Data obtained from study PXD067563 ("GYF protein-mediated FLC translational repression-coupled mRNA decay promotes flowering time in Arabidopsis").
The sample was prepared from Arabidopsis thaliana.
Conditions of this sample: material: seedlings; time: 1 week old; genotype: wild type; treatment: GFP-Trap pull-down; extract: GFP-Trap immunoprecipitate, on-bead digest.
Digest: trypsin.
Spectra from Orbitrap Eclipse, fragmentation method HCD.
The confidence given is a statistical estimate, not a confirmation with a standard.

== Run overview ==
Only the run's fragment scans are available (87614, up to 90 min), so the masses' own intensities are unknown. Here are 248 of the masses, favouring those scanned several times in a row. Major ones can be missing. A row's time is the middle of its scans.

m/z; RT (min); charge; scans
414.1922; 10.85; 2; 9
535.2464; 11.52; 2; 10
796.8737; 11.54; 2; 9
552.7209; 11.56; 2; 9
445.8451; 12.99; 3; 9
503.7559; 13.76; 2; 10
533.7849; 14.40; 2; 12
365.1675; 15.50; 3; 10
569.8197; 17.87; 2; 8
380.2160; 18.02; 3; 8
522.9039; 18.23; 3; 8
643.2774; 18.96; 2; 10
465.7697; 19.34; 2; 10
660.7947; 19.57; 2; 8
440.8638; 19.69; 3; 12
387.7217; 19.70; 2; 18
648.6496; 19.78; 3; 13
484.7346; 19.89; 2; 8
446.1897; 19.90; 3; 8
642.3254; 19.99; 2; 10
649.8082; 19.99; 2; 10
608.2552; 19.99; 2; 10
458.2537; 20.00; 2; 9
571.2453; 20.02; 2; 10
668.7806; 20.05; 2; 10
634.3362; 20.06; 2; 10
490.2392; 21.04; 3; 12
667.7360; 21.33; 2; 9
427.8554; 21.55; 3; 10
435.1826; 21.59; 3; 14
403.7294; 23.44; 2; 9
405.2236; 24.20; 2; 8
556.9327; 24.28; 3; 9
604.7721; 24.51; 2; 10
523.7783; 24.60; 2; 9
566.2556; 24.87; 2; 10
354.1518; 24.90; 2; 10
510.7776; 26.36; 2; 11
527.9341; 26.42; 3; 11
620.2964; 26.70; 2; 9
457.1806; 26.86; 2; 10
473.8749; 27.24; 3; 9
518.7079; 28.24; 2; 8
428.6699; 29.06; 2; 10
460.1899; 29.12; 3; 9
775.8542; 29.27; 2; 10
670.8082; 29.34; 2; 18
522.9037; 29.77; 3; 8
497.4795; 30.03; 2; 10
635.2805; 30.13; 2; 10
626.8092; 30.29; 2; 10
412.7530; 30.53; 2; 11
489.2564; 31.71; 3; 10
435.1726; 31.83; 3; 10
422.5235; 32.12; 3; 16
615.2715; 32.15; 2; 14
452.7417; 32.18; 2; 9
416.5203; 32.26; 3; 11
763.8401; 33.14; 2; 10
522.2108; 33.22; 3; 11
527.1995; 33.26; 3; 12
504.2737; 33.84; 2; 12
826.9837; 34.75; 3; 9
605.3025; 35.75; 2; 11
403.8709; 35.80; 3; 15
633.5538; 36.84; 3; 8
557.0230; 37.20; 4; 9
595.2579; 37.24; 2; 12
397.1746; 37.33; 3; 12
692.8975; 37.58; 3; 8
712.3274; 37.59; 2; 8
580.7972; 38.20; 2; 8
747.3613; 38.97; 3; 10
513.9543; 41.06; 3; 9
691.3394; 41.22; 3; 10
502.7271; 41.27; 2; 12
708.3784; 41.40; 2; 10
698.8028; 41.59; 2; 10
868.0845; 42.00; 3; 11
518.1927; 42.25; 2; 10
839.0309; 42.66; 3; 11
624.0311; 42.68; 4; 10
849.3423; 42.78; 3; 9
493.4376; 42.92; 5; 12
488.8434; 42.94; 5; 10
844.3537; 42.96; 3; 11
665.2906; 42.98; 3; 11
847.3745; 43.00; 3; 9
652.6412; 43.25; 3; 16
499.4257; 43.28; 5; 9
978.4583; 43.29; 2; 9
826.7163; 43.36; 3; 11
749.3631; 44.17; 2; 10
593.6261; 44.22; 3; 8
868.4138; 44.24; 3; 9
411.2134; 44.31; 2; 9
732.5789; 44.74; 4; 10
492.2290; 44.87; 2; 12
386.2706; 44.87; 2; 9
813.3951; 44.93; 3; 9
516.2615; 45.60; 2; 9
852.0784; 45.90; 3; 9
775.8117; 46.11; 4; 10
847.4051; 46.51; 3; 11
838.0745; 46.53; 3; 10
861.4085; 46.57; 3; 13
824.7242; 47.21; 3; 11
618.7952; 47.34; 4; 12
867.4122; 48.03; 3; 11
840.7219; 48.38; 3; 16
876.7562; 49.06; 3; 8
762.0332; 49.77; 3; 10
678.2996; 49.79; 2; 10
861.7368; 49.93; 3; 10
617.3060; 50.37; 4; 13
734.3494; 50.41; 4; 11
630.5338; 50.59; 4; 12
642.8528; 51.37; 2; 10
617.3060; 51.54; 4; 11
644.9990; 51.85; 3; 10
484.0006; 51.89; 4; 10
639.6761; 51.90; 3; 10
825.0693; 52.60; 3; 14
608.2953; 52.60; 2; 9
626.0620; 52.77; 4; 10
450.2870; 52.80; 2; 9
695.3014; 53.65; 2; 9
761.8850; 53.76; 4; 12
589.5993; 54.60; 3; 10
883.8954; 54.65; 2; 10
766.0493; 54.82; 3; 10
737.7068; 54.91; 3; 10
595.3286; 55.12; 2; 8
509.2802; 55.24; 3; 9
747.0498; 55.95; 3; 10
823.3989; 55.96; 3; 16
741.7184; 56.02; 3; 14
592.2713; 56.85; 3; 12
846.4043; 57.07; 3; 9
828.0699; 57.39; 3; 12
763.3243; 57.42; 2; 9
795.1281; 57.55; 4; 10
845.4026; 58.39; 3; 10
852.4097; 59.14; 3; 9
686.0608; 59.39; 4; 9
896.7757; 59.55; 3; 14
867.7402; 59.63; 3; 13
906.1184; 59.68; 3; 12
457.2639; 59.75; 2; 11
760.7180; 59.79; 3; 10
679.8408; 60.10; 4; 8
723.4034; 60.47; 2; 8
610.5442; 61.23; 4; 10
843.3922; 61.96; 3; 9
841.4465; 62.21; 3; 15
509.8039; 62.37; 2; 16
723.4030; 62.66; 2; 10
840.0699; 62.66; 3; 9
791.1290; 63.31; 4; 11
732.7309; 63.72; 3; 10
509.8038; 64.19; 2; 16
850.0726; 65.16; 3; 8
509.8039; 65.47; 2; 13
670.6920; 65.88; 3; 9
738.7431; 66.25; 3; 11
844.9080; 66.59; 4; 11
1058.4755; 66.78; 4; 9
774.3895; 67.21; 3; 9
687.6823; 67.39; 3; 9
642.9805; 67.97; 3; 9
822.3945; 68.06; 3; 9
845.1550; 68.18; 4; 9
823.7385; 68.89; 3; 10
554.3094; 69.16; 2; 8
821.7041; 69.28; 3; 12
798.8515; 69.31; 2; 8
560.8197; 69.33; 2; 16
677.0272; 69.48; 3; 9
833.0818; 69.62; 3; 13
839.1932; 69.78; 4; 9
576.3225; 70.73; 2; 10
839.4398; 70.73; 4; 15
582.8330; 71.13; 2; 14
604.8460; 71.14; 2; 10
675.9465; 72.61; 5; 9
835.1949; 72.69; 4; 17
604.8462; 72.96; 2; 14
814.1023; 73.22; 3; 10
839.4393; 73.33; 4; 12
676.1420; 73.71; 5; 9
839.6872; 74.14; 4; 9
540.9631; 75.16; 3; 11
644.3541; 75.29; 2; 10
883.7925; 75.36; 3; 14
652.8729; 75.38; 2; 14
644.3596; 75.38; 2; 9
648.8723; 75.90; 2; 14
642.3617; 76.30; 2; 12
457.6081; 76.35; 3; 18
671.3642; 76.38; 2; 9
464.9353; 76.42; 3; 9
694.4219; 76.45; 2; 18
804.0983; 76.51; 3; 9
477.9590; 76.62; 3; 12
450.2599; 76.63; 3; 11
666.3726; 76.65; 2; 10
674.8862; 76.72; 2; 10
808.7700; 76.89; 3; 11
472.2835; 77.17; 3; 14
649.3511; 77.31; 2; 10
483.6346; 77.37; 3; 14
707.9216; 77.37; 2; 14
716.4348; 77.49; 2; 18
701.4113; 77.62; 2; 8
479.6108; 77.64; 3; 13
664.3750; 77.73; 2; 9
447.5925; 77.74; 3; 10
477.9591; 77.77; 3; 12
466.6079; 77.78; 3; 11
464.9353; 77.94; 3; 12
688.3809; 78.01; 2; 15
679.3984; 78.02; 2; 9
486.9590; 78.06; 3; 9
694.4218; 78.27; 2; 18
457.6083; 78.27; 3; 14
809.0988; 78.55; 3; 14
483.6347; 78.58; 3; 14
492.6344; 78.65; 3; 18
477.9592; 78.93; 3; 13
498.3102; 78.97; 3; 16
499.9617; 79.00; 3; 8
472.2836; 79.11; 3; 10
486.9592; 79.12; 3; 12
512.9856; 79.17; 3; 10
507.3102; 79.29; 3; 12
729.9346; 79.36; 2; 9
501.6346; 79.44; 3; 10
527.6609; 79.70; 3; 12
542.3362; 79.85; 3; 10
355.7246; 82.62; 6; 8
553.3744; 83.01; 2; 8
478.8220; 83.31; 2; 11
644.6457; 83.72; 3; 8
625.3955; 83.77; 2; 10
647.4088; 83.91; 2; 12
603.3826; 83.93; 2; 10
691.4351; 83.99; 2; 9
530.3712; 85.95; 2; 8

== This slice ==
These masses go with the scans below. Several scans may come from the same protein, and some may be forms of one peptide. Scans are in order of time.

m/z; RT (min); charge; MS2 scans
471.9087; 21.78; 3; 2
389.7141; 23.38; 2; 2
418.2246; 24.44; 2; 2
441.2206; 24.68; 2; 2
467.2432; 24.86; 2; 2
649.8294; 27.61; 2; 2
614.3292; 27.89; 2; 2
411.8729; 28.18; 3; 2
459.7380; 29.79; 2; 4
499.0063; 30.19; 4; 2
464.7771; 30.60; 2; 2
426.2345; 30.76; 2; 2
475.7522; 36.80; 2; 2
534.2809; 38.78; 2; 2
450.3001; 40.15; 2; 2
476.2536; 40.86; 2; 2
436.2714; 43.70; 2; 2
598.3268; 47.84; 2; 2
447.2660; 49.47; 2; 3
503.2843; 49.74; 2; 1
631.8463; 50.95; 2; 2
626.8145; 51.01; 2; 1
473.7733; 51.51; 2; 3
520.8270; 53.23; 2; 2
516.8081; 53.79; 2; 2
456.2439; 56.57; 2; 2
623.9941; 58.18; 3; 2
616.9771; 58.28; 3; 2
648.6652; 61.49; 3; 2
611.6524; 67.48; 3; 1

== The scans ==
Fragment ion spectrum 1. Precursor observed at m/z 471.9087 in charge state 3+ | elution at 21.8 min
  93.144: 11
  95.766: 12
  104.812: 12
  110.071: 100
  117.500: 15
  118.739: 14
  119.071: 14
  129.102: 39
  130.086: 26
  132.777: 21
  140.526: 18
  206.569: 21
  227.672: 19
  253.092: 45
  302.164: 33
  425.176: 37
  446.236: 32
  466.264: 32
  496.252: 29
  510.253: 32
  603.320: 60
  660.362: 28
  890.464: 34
Explained peaks:
ion	m/z
immonium H	110.07
y1-H2O	129.10
y1-NH3	130.09
b2	253.09
y5^2+	302.16
b4	425.18
y4	466.26
b10^2+	510.25
y5	603.32
y8	890.46
Candidates:
- HDATVSTVHAFTK	almost certain

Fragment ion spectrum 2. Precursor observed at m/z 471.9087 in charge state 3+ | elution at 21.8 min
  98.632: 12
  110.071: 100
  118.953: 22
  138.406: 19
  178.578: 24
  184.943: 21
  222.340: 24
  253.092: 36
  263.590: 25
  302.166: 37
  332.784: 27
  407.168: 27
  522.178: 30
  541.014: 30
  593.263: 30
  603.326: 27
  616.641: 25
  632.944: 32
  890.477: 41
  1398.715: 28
The same precursor as scan 1 and at about the same time. Shared peaks include scan 1's b2, y5, y5^2+ and y8.
Explained peaks:
ion	m/z
immonium H	110.07
b2	253.09
y5^2+	302.17
b4-H2O	407.17
b6-H2O	593.26
y5	603.33
y8	890.48
Candidates:
- HDATVSTVHAFTK	highly likely

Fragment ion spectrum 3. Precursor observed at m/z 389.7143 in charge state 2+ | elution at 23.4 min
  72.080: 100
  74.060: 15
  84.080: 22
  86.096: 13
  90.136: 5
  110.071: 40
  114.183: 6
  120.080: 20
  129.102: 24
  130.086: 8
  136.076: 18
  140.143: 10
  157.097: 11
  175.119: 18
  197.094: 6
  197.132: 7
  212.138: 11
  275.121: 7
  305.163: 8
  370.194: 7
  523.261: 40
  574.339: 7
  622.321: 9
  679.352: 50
Explained peaks:
ion	m/z
immonium V	72.08
immonium F	120.08
a2	129.10
b2	157.10
y1	175.12
y2-NH3	305.16
y4	523.26
y6	679.35
Candidates:
- VGVSNFR	more likely than not

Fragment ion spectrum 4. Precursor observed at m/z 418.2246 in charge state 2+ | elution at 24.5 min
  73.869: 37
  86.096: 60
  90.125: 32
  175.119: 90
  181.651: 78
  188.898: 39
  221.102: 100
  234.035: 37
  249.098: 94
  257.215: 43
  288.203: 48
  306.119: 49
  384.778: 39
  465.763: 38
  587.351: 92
Explained peaks:
ion	m/z
immonium L/I	86.10
y1	175.12
a2	221.10
b2	249.10
y2	288.20
b3	306.12
y5	587.35
Candidates:
- [Gln->pyro-Glu]-QHGIEIR	almost certain

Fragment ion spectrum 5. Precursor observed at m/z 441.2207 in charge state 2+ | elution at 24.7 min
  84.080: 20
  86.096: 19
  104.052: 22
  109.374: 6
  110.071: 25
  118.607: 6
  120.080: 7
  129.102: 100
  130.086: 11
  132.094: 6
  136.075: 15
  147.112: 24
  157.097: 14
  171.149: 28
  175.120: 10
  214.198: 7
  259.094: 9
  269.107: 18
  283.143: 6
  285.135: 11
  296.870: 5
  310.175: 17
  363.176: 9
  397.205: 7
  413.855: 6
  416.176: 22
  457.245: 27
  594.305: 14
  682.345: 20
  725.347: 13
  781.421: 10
Explained peaks:
ion	m/z
immonium K-NH3	84.08
immonium M	104.05
immonium H	110.07
immonium F	120.08
a2	129.10
y1-NH3	130.09
immonium Y	136.08
y1	147.11
b2	157.10
internal MH	269.11
internal HF	285.14
y2	310.18
y5^2+	363.18
internal MHF	416.18
y3	457.25
y4	594.31
y5	725.35
Candidates:
- GVMHFYK	almost certain

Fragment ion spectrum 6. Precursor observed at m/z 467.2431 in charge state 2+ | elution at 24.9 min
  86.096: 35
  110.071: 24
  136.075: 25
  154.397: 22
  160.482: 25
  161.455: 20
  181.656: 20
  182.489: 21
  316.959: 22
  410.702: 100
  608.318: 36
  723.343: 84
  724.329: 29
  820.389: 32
Explained peaks:
ion	m/z
immonium L/I	86.10
immonium Y	136.08
y7^2+	410.70
y5	608.32
y6	723.34
y7	820.39
Candidates:
- LPDGNYVR	highly likely

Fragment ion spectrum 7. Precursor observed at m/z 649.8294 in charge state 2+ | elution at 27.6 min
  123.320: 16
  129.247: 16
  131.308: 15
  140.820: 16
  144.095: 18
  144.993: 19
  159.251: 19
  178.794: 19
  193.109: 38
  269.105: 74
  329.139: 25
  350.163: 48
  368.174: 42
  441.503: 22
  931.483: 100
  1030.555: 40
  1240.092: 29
Explained peaks:
ion	m/z
b2	269.11
b3-H2O	350.16
b3	368.17
y9	931.48
y10	1030.56
Candidates:
- HMVPSLTETGAR	about even

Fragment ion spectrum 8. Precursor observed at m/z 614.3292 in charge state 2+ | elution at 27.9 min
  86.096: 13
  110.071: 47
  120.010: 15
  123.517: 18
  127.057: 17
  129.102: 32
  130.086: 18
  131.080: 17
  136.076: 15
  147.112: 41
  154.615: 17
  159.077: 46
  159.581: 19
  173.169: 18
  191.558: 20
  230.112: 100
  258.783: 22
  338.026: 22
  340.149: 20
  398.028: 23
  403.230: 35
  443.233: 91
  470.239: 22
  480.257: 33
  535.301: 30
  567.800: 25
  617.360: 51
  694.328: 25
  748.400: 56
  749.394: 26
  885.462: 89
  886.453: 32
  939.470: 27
Explained peaks:
ion	m/z
immonium L/I	86.10
immonium H	110.07
y1-H2O	129.10
y1-NH3	130.09
a2	131.08
y1	147.11
b2	159.08
b3	230.11
y4	403.23
y8^2+	443.23
b9^2+	470.24
b5	480.26
y10^2+	535.30
y6	617.36
b7-H2O	694.33
y7	748.40
y8	885.46
b9	939.47
Candidates:
- SAALHMTINAAK	almost certain

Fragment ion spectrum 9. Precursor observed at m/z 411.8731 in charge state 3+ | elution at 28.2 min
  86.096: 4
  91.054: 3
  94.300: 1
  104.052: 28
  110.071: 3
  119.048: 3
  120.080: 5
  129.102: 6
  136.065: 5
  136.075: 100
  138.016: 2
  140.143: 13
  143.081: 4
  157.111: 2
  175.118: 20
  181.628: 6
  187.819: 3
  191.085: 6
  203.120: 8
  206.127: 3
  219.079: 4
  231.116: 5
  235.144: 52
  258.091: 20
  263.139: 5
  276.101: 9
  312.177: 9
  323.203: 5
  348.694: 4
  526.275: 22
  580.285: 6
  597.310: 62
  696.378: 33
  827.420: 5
Explained peaks:
ion	m/z
immonium M	104.05
immonium H	110.07
immonium Y	136.08
y1	175.12
internal SM-CO	191.09
internal MV-CO	203.12
y3^2+	206.13
internal SM	219.08
internal MV	231.12
a2	235.14
internal GSM-H2O	258.09
b2	263.14
internal GSM	276.10
y2	312.18
y6^2+	348.69
y4	526.28
y5-NH3	580.29
y5	597.31
y6	696.38
y7	827.42
Candidates:
- YVGSMVADVHR	almost certain

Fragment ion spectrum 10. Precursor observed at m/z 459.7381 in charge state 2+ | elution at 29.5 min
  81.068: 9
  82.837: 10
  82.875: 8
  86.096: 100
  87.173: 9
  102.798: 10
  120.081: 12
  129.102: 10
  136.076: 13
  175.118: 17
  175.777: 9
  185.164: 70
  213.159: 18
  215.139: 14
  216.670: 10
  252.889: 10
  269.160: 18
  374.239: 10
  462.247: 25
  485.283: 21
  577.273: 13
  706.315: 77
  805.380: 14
Explained peaks:
ion	m/z
immonium L/I	86.10
y1	175.12
a2	185.16
b2	213.16
y3	462.25
y4	577.27
y5	706.32
y6	805.38
Candidates:
- LVEDTWR	almost certain

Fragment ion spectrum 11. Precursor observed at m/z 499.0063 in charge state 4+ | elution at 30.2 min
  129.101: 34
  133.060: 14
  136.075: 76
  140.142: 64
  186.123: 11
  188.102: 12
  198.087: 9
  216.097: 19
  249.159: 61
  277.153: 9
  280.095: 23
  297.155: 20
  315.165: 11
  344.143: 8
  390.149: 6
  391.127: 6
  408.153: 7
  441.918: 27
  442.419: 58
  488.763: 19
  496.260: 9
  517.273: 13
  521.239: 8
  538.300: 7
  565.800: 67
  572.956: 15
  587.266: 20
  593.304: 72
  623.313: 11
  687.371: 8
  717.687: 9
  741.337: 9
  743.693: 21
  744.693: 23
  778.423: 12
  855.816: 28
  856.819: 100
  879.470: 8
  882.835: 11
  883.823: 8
Explained peaks:
ion	m/z
immonium Y	136.08
internal GK	186.12
a2	249.16
b2	277.15
y5^2+	297.16
internal IDD	344.14
y9^2+	488.76
y10^2+	517.27
internal PGPTGK	538.30
y11^2+	565.80
y16^3+	572.96
y5	593.30
y12^2+	623.31
y13^2+	687.37
y7	778.42
y8	879.47
Candidates:
- YIDDLKDPGPTGKPYSAR	almost certain

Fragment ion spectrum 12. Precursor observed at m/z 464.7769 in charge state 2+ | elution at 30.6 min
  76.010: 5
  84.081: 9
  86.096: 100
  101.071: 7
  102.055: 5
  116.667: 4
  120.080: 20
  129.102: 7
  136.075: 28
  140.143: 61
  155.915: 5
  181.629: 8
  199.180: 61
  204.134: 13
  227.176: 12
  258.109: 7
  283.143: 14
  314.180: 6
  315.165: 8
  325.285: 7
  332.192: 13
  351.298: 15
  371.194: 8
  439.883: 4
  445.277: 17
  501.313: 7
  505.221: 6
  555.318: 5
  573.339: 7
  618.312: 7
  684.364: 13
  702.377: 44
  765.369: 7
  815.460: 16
Explained peaks:
ion	m/z
immonium K-NH3	84.08
immonium L/I	86.10
immonium Q	101.07
immonium E	102.06
y1-H2O	129.10
a2	199.18
y2	204.13
b2	227.18
internal EQ	258.11
y3-H2O	314.18
y3-NH3	315.17
y3	332.19
internal LEQ	371.19
y4	445.28
y5	573.34
y6-H2O	684.36
y6	702.38
y7	815.46
Candidates:
- LLEQLQGK	almost certain

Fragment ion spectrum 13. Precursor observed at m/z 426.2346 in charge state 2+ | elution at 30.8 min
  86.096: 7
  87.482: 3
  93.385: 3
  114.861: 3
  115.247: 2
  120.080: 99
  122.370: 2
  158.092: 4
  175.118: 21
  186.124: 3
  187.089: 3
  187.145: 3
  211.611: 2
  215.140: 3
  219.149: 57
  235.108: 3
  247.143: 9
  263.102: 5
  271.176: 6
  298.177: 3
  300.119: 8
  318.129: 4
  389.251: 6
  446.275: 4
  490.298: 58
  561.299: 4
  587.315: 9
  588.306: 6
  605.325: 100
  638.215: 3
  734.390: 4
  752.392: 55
Explained peaks:
ion	m/z
immonium L/I	86.10
immonium F	120.08
y1-NH3	158.09
y1	175.12
internal TL-CO	187.15
internal TL	215.14
a2	219.15
internal FD-CO	235.11
b2	247.14
internal FD	263.10
y2-NH3	271.18
internal DTT-H2O	300.12
internal DTT	318.13
y3	389.25
y4	490.30
y5-H2O	587.32
y5	605.33
y6	752.39
Candidates:
- VFDTTLR	almost certain

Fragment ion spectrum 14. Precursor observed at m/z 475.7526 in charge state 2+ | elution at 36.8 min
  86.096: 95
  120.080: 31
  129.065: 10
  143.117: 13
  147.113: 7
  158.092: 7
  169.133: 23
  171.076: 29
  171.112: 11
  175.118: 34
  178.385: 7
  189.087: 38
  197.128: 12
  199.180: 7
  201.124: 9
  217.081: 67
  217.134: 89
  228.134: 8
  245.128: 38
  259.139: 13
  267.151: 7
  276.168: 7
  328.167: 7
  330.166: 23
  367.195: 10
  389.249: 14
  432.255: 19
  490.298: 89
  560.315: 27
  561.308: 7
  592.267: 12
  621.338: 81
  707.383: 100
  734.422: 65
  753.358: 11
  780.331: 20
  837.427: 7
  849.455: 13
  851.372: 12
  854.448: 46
Explained peaks:
ion	m/z
immonium L/I	86.10
y1-NH3	158.09
y1	175.12
a2	189.09
b2	217.08
y2-NH3	259.14
y2	276.17
b3	330.17
y3	389.25
y4	490.30
y5	621.34
y6	734.42
y7	849.46
Candidates:
- TDLMTITR	almost certain

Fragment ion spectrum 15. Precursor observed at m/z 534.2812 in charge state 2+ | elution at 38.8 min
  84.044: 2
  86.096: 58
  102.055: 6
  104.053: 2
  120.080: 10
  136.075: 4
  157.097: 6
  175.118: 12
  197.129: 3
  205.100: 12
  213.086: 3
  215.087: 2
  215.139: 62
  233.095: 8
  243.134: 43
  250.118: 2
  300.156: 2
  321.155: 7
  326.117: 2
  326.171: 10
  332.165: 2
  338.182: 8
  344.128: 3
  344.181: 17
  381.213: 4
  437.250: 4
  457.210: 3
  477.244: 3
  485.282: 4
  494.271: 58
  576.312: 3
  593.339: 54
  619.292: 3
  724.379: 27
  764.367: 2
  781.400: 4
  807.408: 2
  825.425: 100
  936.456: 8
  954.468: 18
Explained peaks:
ion	m/z
immonium E-H2O	84.04
immonium L/I	86.10
immonium E	102.06
immonium M	104.05
immonium Y	136.08
internal VG	157.10
y1	175.12
internal TM-CO	205.10
a2	215.14
internal TM	233.10
b2	243.13
y2-NH3	321.16
b3-H2O	326.17
internal TMV	332.17
y2	338.18
b3	344.18
y3	437.25
b4-H2O	457.21
y4-NH3	477.24
y4	494.27
y5-NH3	576.31
y5	593.34
y6	724.38
y7	825.43
y8-H2O	936.46
y8	954.47
Candidates:
- LETMVGVYR	almost certain

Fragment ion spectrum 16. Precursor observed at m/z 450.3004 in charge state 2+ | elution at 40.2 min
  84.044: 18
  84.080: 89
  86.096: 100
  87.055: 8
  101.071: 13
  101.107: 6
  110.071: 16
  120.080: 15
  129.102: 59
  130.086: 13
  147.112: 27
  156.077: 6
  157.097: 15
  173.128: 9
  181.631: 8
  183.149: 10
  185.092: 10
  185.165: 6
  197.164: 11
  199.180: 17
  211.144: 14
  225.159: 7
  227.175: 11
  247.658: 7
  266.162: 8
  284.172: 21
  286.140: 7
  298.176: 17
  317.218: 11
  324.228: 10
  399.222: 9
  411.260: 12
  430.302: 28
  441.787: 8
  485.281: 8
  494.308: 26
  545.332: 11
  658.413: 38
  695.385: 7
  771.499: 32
Explained peaks:
ion	m/z
immonium K-NH3	84.08
immonium L/I	86.10
a1	101.11
y1-H2O	129.10
y1-NH3	130.09
y1	147.11
b2-NH3	225.16
internal DLG	286.14
y3	317.22
internal IDLG	399.22
y4	430.30
precursor-NH3^2+	441.79
y5	545.33
y6	658.41
y7	771.50
Candidates:
- KLIDLGLK	almost certain
Another precursor seems to contribute: SPLLLQSNPIHK, charge 3, m/z 449.60; its peaks: b2 185.09, y2 284.17, b3 298.18, b4 411.26, y4 494.31, y6 695.39

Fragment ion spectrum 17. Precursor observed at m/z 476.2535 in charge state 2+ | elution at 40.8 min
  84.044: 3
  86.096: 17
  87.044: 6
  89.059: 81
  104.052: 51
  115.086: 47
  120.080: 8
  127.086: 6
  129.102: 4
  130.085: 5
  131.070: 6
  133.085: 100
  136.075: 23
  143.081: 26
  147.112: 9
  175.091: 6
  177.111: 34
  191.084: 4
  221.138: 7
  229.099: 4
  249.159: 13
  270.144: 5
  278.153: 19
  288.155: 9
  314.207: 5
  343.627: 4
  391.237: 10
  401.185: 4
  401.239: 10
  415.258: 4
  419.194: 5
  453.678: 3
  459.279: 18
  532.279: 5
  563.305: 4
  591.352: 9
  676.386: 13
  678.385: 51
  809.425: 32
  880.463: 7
Explained peaks:
ion	m/z
immonium L/I	86.10
immonium M	104.05
a2	115.09
y1-H2O	129.10
y1-NH3	130.09
b2	143.08
y1	147.11
internal SSL-H2O	270.14
y2	278.15
internal SSL	288.16
internal SLL	314.21
y3	391.24
internal SSLL	401.24
internal MSSL	419.19
y5	591.35
y6	678.39
y7	809.43
y8	880.46
Candidates:
- AAMSSLLMK	almost certain

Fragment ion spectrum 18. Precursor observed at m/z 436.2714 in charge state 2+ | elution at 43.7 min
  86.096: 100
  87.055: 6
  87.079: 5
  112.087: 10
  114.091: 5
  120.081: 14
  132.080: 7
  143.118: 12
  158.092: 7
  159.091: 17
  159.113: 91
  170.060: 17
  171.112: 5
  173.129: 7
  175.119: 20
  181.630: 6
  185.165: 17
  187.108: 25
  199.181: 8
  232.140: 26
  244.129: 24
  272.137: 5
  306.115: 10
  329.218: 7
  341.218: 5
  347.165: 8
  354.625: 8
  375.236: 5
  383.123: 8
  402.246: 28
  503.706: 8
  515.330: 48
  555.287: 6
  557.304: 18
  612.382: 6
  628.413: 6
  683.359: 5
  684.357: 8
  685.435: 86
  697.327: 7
Explained peaks:
ion	m/z
immonium L/I	86.10
immonium R-NH3	112.09
internal GI-CO	143.12
y1-NH3	158.09
a2	159.11
internal GI	171.11
y1	175.12
b2	187.11
y2	232.14
b3	244.13
internal GIIG	341.22
y4	402.25
y5	515.33
y6	628.41
y7	685.44
Candidates:
- SVGIIGLGR	highly likely
- SVGLLGLGR	less likely
I/L variants: identical fragment masses.

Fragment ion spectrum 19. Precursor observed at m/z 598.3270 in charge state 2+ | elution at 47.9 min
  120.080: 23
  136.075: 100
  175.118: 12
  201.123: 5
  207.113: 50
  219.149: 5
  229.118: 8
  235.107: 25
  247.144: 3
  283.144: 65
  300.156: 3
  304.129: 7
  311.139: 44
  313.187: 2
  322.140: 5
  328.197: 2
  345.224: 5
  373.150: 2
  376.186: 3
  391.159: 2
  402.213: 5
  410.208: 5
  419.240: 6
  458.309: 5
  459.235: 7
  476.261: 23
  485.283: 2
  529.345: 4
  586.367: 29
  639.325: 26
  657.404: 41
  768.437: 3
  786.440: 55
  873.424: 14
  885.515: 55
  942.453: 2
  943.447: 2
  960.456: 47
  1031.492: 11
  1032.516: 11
Explained peaks:
ion	m/z
immonium F	120.08
immonium Y	136.08
y1	175.12
internal VE-CO	201.12
internal FV-CO	219.15
internal VE	229.12
internal FV	247.14
a2	283.14
internal VEA	300.16
b2	311.14
internal AGAI	313.19
y3-NH3	328.20
y3	345.22
internal FVE	376.19
b3	410.21
y4	458.31
y5	529.35
y6	586.37
y7	657.40
y8-H2O	768.44
y8	786.44
y9	885.52
Candidates:
- YFVEAGAIAVR	almost certain
Another precursor seems to contribute: YASSFYGPFR, charge 2, m/z 597.78; its peaks: b2 235.11, b3 322.14, y3 419.24, y4 476.26, y5 639.33, y7 873.42, y8 960.46, y9 1031.49

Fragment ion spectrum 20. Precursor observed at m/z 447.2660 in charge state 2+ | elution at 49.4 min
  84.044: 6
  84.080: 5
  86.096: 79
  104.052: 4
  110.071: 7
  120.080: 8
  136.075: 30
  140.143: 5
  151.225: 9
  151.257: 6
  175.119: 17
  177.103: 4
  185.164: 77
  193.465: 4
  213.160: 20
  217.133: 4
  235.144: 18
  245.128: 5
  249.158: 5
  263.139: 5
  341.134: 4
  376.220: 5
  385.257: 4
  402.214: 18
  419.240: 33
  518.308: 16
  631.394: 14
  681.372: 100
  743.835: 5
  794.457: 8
Explained peaks:
ion	m/z
immonium L/I	86.10
immonium F	120.08
immonium Y	136.08
y1	175.12
a2	185.16
b2	213.16
internal PF-CO	217.13
internal YV-CO	235.14
internal PF	245.13
internal YV	263.14
b3	376.22
y3-NH3	402.21
y3	419.24
y4	518.31
y5	681.37
y6	794.46
Candidates:
- VIYVPFR	almost certain

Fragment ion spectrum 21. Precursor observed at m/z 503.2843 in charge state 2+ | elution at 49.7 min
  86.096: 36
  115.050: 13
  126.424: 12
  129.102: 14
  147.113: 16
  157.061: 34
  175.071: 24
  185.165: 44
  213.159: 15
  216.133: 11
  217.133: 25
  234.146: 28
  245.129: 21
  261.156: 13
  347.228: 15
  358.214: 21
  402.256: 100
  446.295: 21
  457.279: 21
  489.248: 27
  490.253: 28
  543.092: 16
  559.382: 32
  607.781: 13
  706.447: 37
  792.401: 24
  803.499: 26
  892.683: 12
Explained peaks:
ion	m/z
immonium L/I	86.10
y1-H2O	129.10
y1	147.11
a2	175.07
internal LV-CO	185.17
internal LV	213.16
y2-H2O	216.13
internal PF-CO	217.13
y2	234.15
internal PF	245.13
y3	347.23
internal PFL	358.21
y7^2+	402.26
y4	446.30
internal PFLV	457.28
y5	559.38
y6	706.45
y7	803.50
Candidates:
- SDPFLVISK	almost certain

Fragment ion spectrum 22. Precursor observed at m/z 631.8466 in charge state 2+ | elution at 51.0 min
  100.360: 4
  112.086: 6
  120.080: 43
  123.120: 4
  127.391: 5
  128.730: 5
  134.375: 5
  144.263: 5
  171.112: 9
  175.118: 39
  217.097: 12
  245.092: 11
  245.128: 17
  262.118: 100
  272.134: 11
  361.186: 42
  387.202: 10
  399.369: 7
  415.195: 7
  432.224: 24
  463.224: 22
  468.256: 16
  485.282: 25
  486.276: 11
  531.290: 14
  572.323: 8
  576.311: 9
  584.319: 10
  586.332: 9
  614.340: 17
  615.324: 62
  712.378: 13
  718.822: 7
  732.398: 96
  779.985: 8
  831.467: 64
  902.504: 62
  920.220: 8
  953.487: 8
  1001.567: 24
Explained peaks:
ion	m/z
immonium R-NH3	112.09
immonium F	120.08
internal VA	171.11
y1	175.12
b2-NH3	245.09
b2	262.12
b3	361.19
b4-NH3	415.20
b4	432.22
y5	463.22
b5	531.29
y6	576.31
y7-H2O	615.32
y8	732.40
y9	831.47
y10	902.50
y11	1001.57
Candidates:
- FNVAVVGLGSSGR	almost certain

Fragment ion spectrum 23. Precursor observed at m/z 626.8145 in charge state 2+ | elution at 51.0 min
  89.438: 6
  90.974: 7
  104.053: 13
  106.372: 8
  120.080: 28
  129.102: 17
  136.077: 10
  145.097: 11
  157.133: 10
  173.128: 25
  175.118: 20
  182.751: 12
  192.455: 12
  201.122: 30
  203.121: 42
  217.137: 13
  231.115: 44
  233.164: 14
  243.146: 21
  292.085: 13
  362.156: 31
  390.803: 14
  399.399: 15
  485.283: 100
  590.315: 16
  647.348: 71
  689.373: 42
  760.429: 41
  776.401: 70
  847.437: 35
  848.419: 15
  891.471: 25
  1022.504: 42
Explained peaks:
ion	m/z
immonium M	104.05
y1	175.12
a2	203.12
b2	231.12
b3	362.16
y6	590.32
y7	647.35
y8	760.43
y9	891.47
y10	1022.50
Candidates:
- MVMMLGGASSIR	almost certain

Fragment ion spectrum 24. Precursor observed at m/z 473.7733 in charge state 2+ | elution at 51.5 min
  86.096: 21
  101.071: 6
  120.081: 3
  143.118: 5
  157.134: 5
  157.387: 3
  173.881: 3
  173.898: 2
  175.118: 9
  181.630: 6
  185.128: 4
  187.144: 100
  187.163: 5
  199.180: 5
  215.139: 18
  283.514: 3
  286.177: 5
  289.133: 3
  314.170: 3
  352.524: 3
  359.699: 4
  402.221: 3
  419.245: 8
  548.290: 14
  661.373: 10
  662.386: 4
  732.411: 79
Explained peaks:
ion	m/z
immonium L/I	86.10
internal IA-CO	157.13
y1	175.12
internal IA	185.13
a2	187.14
b2	215.14
b3	286.18
y2-NH3	289.13
internal ALE	314.17
y3-NH3	402.22
y3	419.25
y4	548.29
y5	661.37
y6	732.41
Candidates:
- TIALELMR	almost certain

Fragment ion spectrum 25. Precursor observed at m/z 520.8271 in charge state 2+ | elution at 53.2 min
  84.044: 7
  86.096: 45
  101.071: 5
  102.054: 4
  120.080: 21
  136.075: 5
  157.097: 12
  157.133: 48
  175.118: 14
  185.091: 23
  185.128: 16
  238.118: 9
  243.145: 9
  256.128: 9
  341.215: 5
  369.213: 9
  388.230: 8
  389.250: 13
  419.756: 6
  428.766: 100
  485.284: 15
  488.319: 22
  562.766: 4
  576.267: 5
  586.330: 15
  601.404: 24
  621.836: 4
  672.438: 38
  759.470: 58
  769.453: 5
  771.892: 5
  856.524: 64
Explained peaks:
ion	m/z
immonium L/I	86.10
internal PS-CO	157.10
a2	157.13
y1	175.12
internal PS	185.09
b2	185.13
internal PSA-H2O	238.12
internal PSA	256.13
b4	369.21
y3	389.25
y8-H2O^2+	419.76
y8^2+	428.77
y4	488.32
y5	601.40
y6	672.44
y7	759.47
y8	856.52
Candidates:
- ALPSALVTLR	almost certain

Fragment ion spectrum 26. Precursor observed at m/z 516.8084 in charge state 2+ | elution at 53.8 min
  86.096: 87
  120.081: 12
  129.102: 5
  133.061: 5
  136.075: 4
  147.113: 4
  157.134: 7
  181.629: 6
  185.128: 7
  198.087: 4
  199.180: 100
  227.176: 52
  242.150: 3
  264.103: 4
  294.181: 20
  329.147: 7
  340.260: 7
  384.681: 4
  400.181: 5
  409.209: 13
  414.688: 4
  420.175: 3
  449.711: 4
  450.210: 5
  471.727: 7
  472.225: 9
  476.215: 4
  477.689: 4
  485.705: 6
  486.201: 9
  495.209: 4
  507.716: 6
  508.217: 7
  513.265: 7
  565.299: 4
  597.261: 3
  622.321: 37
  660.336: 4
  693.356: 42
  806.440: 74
Explained peaks:
ion	m/z
immonium L/I	86.10
immonium F	120.08
y1-H2O	129.10
y1	147.11
internal LA-CO	157.13
internal LA	185.13
a2	199.18
b2	227.18
internal LAG	242.15
y2	294.18
internal GGVD	329.15
b3	340.26
y3	409.21
y5	565.30
y6	622.32
y7	693.36
y8	806.44
Candidates:
- LILAGGVDFK	almost certain

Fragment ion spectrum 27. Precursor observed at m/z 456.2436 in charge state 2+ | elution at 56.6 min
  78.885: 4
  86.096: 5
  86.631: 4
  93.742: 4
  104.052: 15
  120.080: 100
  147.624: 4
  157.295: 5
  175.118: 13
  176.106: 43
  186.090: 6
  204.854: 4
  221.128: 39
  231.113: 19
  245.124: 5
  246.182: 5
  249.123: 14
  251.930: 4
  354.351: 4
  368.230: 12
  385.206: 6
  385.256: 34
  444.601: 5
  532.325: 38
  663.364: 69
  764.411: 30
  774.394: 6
Explained peaks:
ion	m/z
immonium L/I	86.10
immonium M	104.05
immonium F	120.08
y1	175.12
a2	221.13
b2-H2O	231.11
b2	249.12
y3-NH3	368.23
y3	385.26
y4	532.33
y5	663.36
y6	764.41
Candidates:
- FTMFPIR	almost certain

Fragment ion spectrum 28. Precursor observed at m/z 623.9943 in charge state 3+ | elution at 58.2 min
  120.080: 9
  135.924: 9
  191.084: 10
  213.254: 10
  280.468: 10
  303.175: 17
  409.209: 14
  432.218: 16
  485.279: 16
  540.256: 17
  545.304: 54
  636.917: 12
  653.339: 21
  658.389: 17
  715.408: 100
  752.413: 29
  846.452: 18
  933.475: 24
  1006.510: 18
Explained peaks:
ion	m/z
y2	303.18
y3	432.22
b5	540.26
y4	545.30
b6	653.34
y5	658.39
y6	715.41
b7	752.41
y7	846.45
y8	933.48
b10-H2O	1006.51
Candidates:
- MGHITLVGQSMGILEQR	almost certain

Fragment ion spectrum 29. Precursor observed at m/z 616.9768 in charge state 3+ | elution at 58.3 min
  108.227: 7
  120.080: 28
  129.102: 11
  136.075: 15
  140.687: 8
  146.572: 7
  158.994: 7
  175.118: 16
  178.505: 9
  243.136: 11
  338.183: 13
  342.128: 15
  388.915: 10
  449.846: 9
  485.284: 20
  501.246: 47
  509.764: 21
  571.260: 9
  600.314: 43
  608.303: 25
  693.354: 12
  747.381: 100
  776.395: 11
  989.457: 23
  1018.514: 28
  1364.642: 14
Explained peaks:
ion	m/z
immonium F	120.08
immonium Y	136.08
y1	175.12
b2	243.14
y2	338.18
internal PED	342.13
y3	501.25
y4	600.31
b6-H2O	693.35
y5	747.38
b8	989.46
y10	1364.64
Candidates:
- IENKPEDYIFVYYR	almost certain

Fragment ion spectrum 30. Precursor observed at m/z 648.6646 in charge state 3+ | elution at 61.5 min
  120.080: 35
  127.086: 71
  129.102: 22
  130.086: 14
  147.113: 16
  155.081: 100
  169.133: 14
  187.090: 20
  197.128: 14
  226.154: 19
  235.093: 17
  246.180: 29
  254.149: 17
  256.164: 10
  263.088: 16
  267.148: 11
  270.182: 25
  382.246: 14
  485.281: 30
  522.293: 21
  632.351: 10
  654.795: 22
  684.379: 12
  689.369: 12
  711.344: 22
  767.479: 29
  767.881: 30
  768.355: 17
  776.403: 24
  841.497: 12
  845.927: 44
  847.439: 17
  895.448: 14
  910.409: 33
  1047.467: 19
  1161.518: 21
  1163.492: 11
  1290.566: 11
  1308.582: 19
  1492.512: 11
Explained peaks:
ion	m/z
immonium F	120.08
a2	127.09
y1-H2O	129.10
y1-NH3	130.09
y1	147.11
b2	155.08
internal PV-CO	169.13
internal PV	197.13
a3	226.15
y2	246.18
b3	254.15
internal VGV	256.16
internal GVI	270.18
y4	522.29
y11^2+	654.80
y12^2+	711.34
y13^2+	767.88
y15^2+	845.93
y16^2+	895.45
y8	910.41
y9	1047.47
y10	1161.52
y11-H2O	1290.57
y11	1308.58
Candidates:
- GPVGVILFNHSDADFEVK	almost certain

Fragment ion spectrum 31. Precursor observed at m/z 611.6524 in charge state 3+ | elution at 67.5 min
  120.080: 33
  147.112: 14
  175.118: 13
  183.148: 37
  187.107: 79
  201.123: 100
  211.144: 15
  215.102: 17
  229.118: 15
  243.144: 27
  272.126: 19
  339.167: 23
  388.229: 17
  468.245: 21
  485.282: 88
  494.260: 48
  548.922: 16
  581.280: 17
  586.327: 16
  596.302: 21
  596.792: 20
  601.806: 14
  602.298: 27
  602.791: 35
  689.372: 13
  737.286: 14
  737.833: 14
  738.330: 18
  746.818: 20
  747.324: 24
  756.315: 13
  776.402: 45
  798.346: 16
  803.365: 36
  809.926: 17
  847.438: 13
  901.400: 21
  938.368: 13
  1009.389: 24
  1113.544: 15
Explained peaks:
ion	m/z
y1	147.11
a2	187.11
b2	215.10
y4	494.26
y6	738.33
y14^2+	809.93
y7	901.40
y9	1113.54
Candidates:
- DVALAHILVYEDPYSK	highly likely

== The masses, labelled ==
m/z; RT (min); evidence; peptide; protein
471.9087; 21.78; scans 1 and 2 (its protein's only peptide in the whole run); HDATVSTVHAFTK; FOLD1 (rests on one peptide)
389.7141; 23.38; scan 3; VGVSNFR (uncertain); At4g34450, if the peptide is right
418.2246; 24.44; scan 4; [Gln->pyro-Glu]-QHGIEIR; UXS3 (or a close relative)
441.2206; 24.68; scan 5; GVMHFYK; NIFS1
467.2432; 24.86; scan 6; LPDGNYVR; MAM1
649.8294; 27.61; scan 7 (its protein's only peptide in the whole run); HMVPSLTETGAR (uncertain); Amine oxidase domain-containing protein (A0A654FBA2), if the peptide is right (rests on one peptide)
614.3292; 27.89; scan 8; SAALHMTINAAK; CCT6A (or a close relative)
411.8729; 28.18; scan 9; YVGSMVADVHR; CYFBP
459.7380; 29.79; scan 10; LVEDTWR; UGT75C1
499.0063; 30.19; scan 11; YIDDLKDPGPTGKPYSAR; CFBP1
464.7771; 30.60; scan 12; LLEQLQGK; TRM82
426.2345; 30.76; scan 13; VFDTTLR; MAM1 (or a close relative)
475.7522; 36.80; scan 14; TDLMTITR; CYFBP
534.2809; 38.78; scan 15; LETMVGVYR; RPS7B (or a close relative)
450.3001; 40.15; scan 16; KLIDLGLK; NAD-dependent epimerase/dehydratase domain-containing protein (A0A178UP34)
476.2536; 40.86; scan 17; AAMSSLLMK; TRM82
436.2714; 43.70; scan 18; SVGIIGLGR; HPR2
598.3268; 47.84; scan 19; YFVEAGAIAVR; CCT1
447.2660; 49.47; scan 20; VIYVPFR; RPS7B (or a close relative)
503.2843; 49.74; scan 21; SDPFLVISK; BON2
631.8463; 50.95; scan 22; FNVAVVGLGSSGR; CDA1
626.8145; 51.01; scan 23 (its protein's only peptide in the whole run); MVMMLGGASSIR; At4g33760 (rests on one peptide)
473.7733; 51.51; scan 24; TIALELMR; BON2
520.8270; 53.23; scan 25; ALPSALVTLR; UGT75C1
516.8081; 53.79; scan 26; LILAGGVDFK; EIF(ISO)4G1
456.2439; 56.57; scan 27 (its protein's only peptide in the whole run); FTMFPIR; RNR2A (rests on one peptide)
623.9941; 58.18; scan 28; MGHITLVGQSMGILEQR; phosphoribosylaminoimidazole carboxylase (O80937)
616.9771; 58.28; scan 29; IENKPEDYIFVYYR; VDE1
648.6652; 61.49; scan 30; GPVGVILFNHSDADFEVK; DUT
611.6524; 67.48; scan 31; DVALAHILVYEDPYSK; NAD-dependent epimerase/dehydratase domain-containing protein (A0A178UP34)

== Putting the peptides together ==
- Scans 6 and 13: 2 peptides of Methylthioalkylmalate synthase 1, chloroplastic (MAM1, Q9FG67). These scans cover residues 79-93 of its 506 residues. 1 of the peptides could also come from a close relative.
- Scans 9 and 14: 2 peptides of Fructose-1,6-bisphosphatase, cytosolic (CYFBP, Q9MA79). These scans cover residues 10-17 and 247-257 of its 341 residues.
- Scans 10 and 25: 2 peptides of UDP-glycosyltransferase 75C1 (UGT75C1, Q0WW21). These scans cover residues 190-199 and 382-388 of its 456 residues.
- Scans 12 and 17: 2 peptides of tRNA (guanine-N(7)-)-methyltransferase non-catalytic subunit (TRM82, Q93WD7). These scans cover residues 373-380 and 397-405 of its 427 residues.
- Scans 15 and 20: 2 peptides of Small ribosomal subunit protein eS7y (RPS7B, Q9M885). These scans cover residues 62-68 and 167-175 of its 191 residues. Each could also come from a close relative.
- Scans 16 and 31: 2 peptides of NAD-dependent epimerase/dehydratase domain-containing protein (At5g58490, A0A178UP34). These scans cover residues 232-247 and 295-302 of its 324 residues.
- Scans 21 and 24: 2 peptides of Protein BONZAI 2 (BON2, Q5S1W2). These scans cover residues 159-166 and 214-222 of its 586 residues.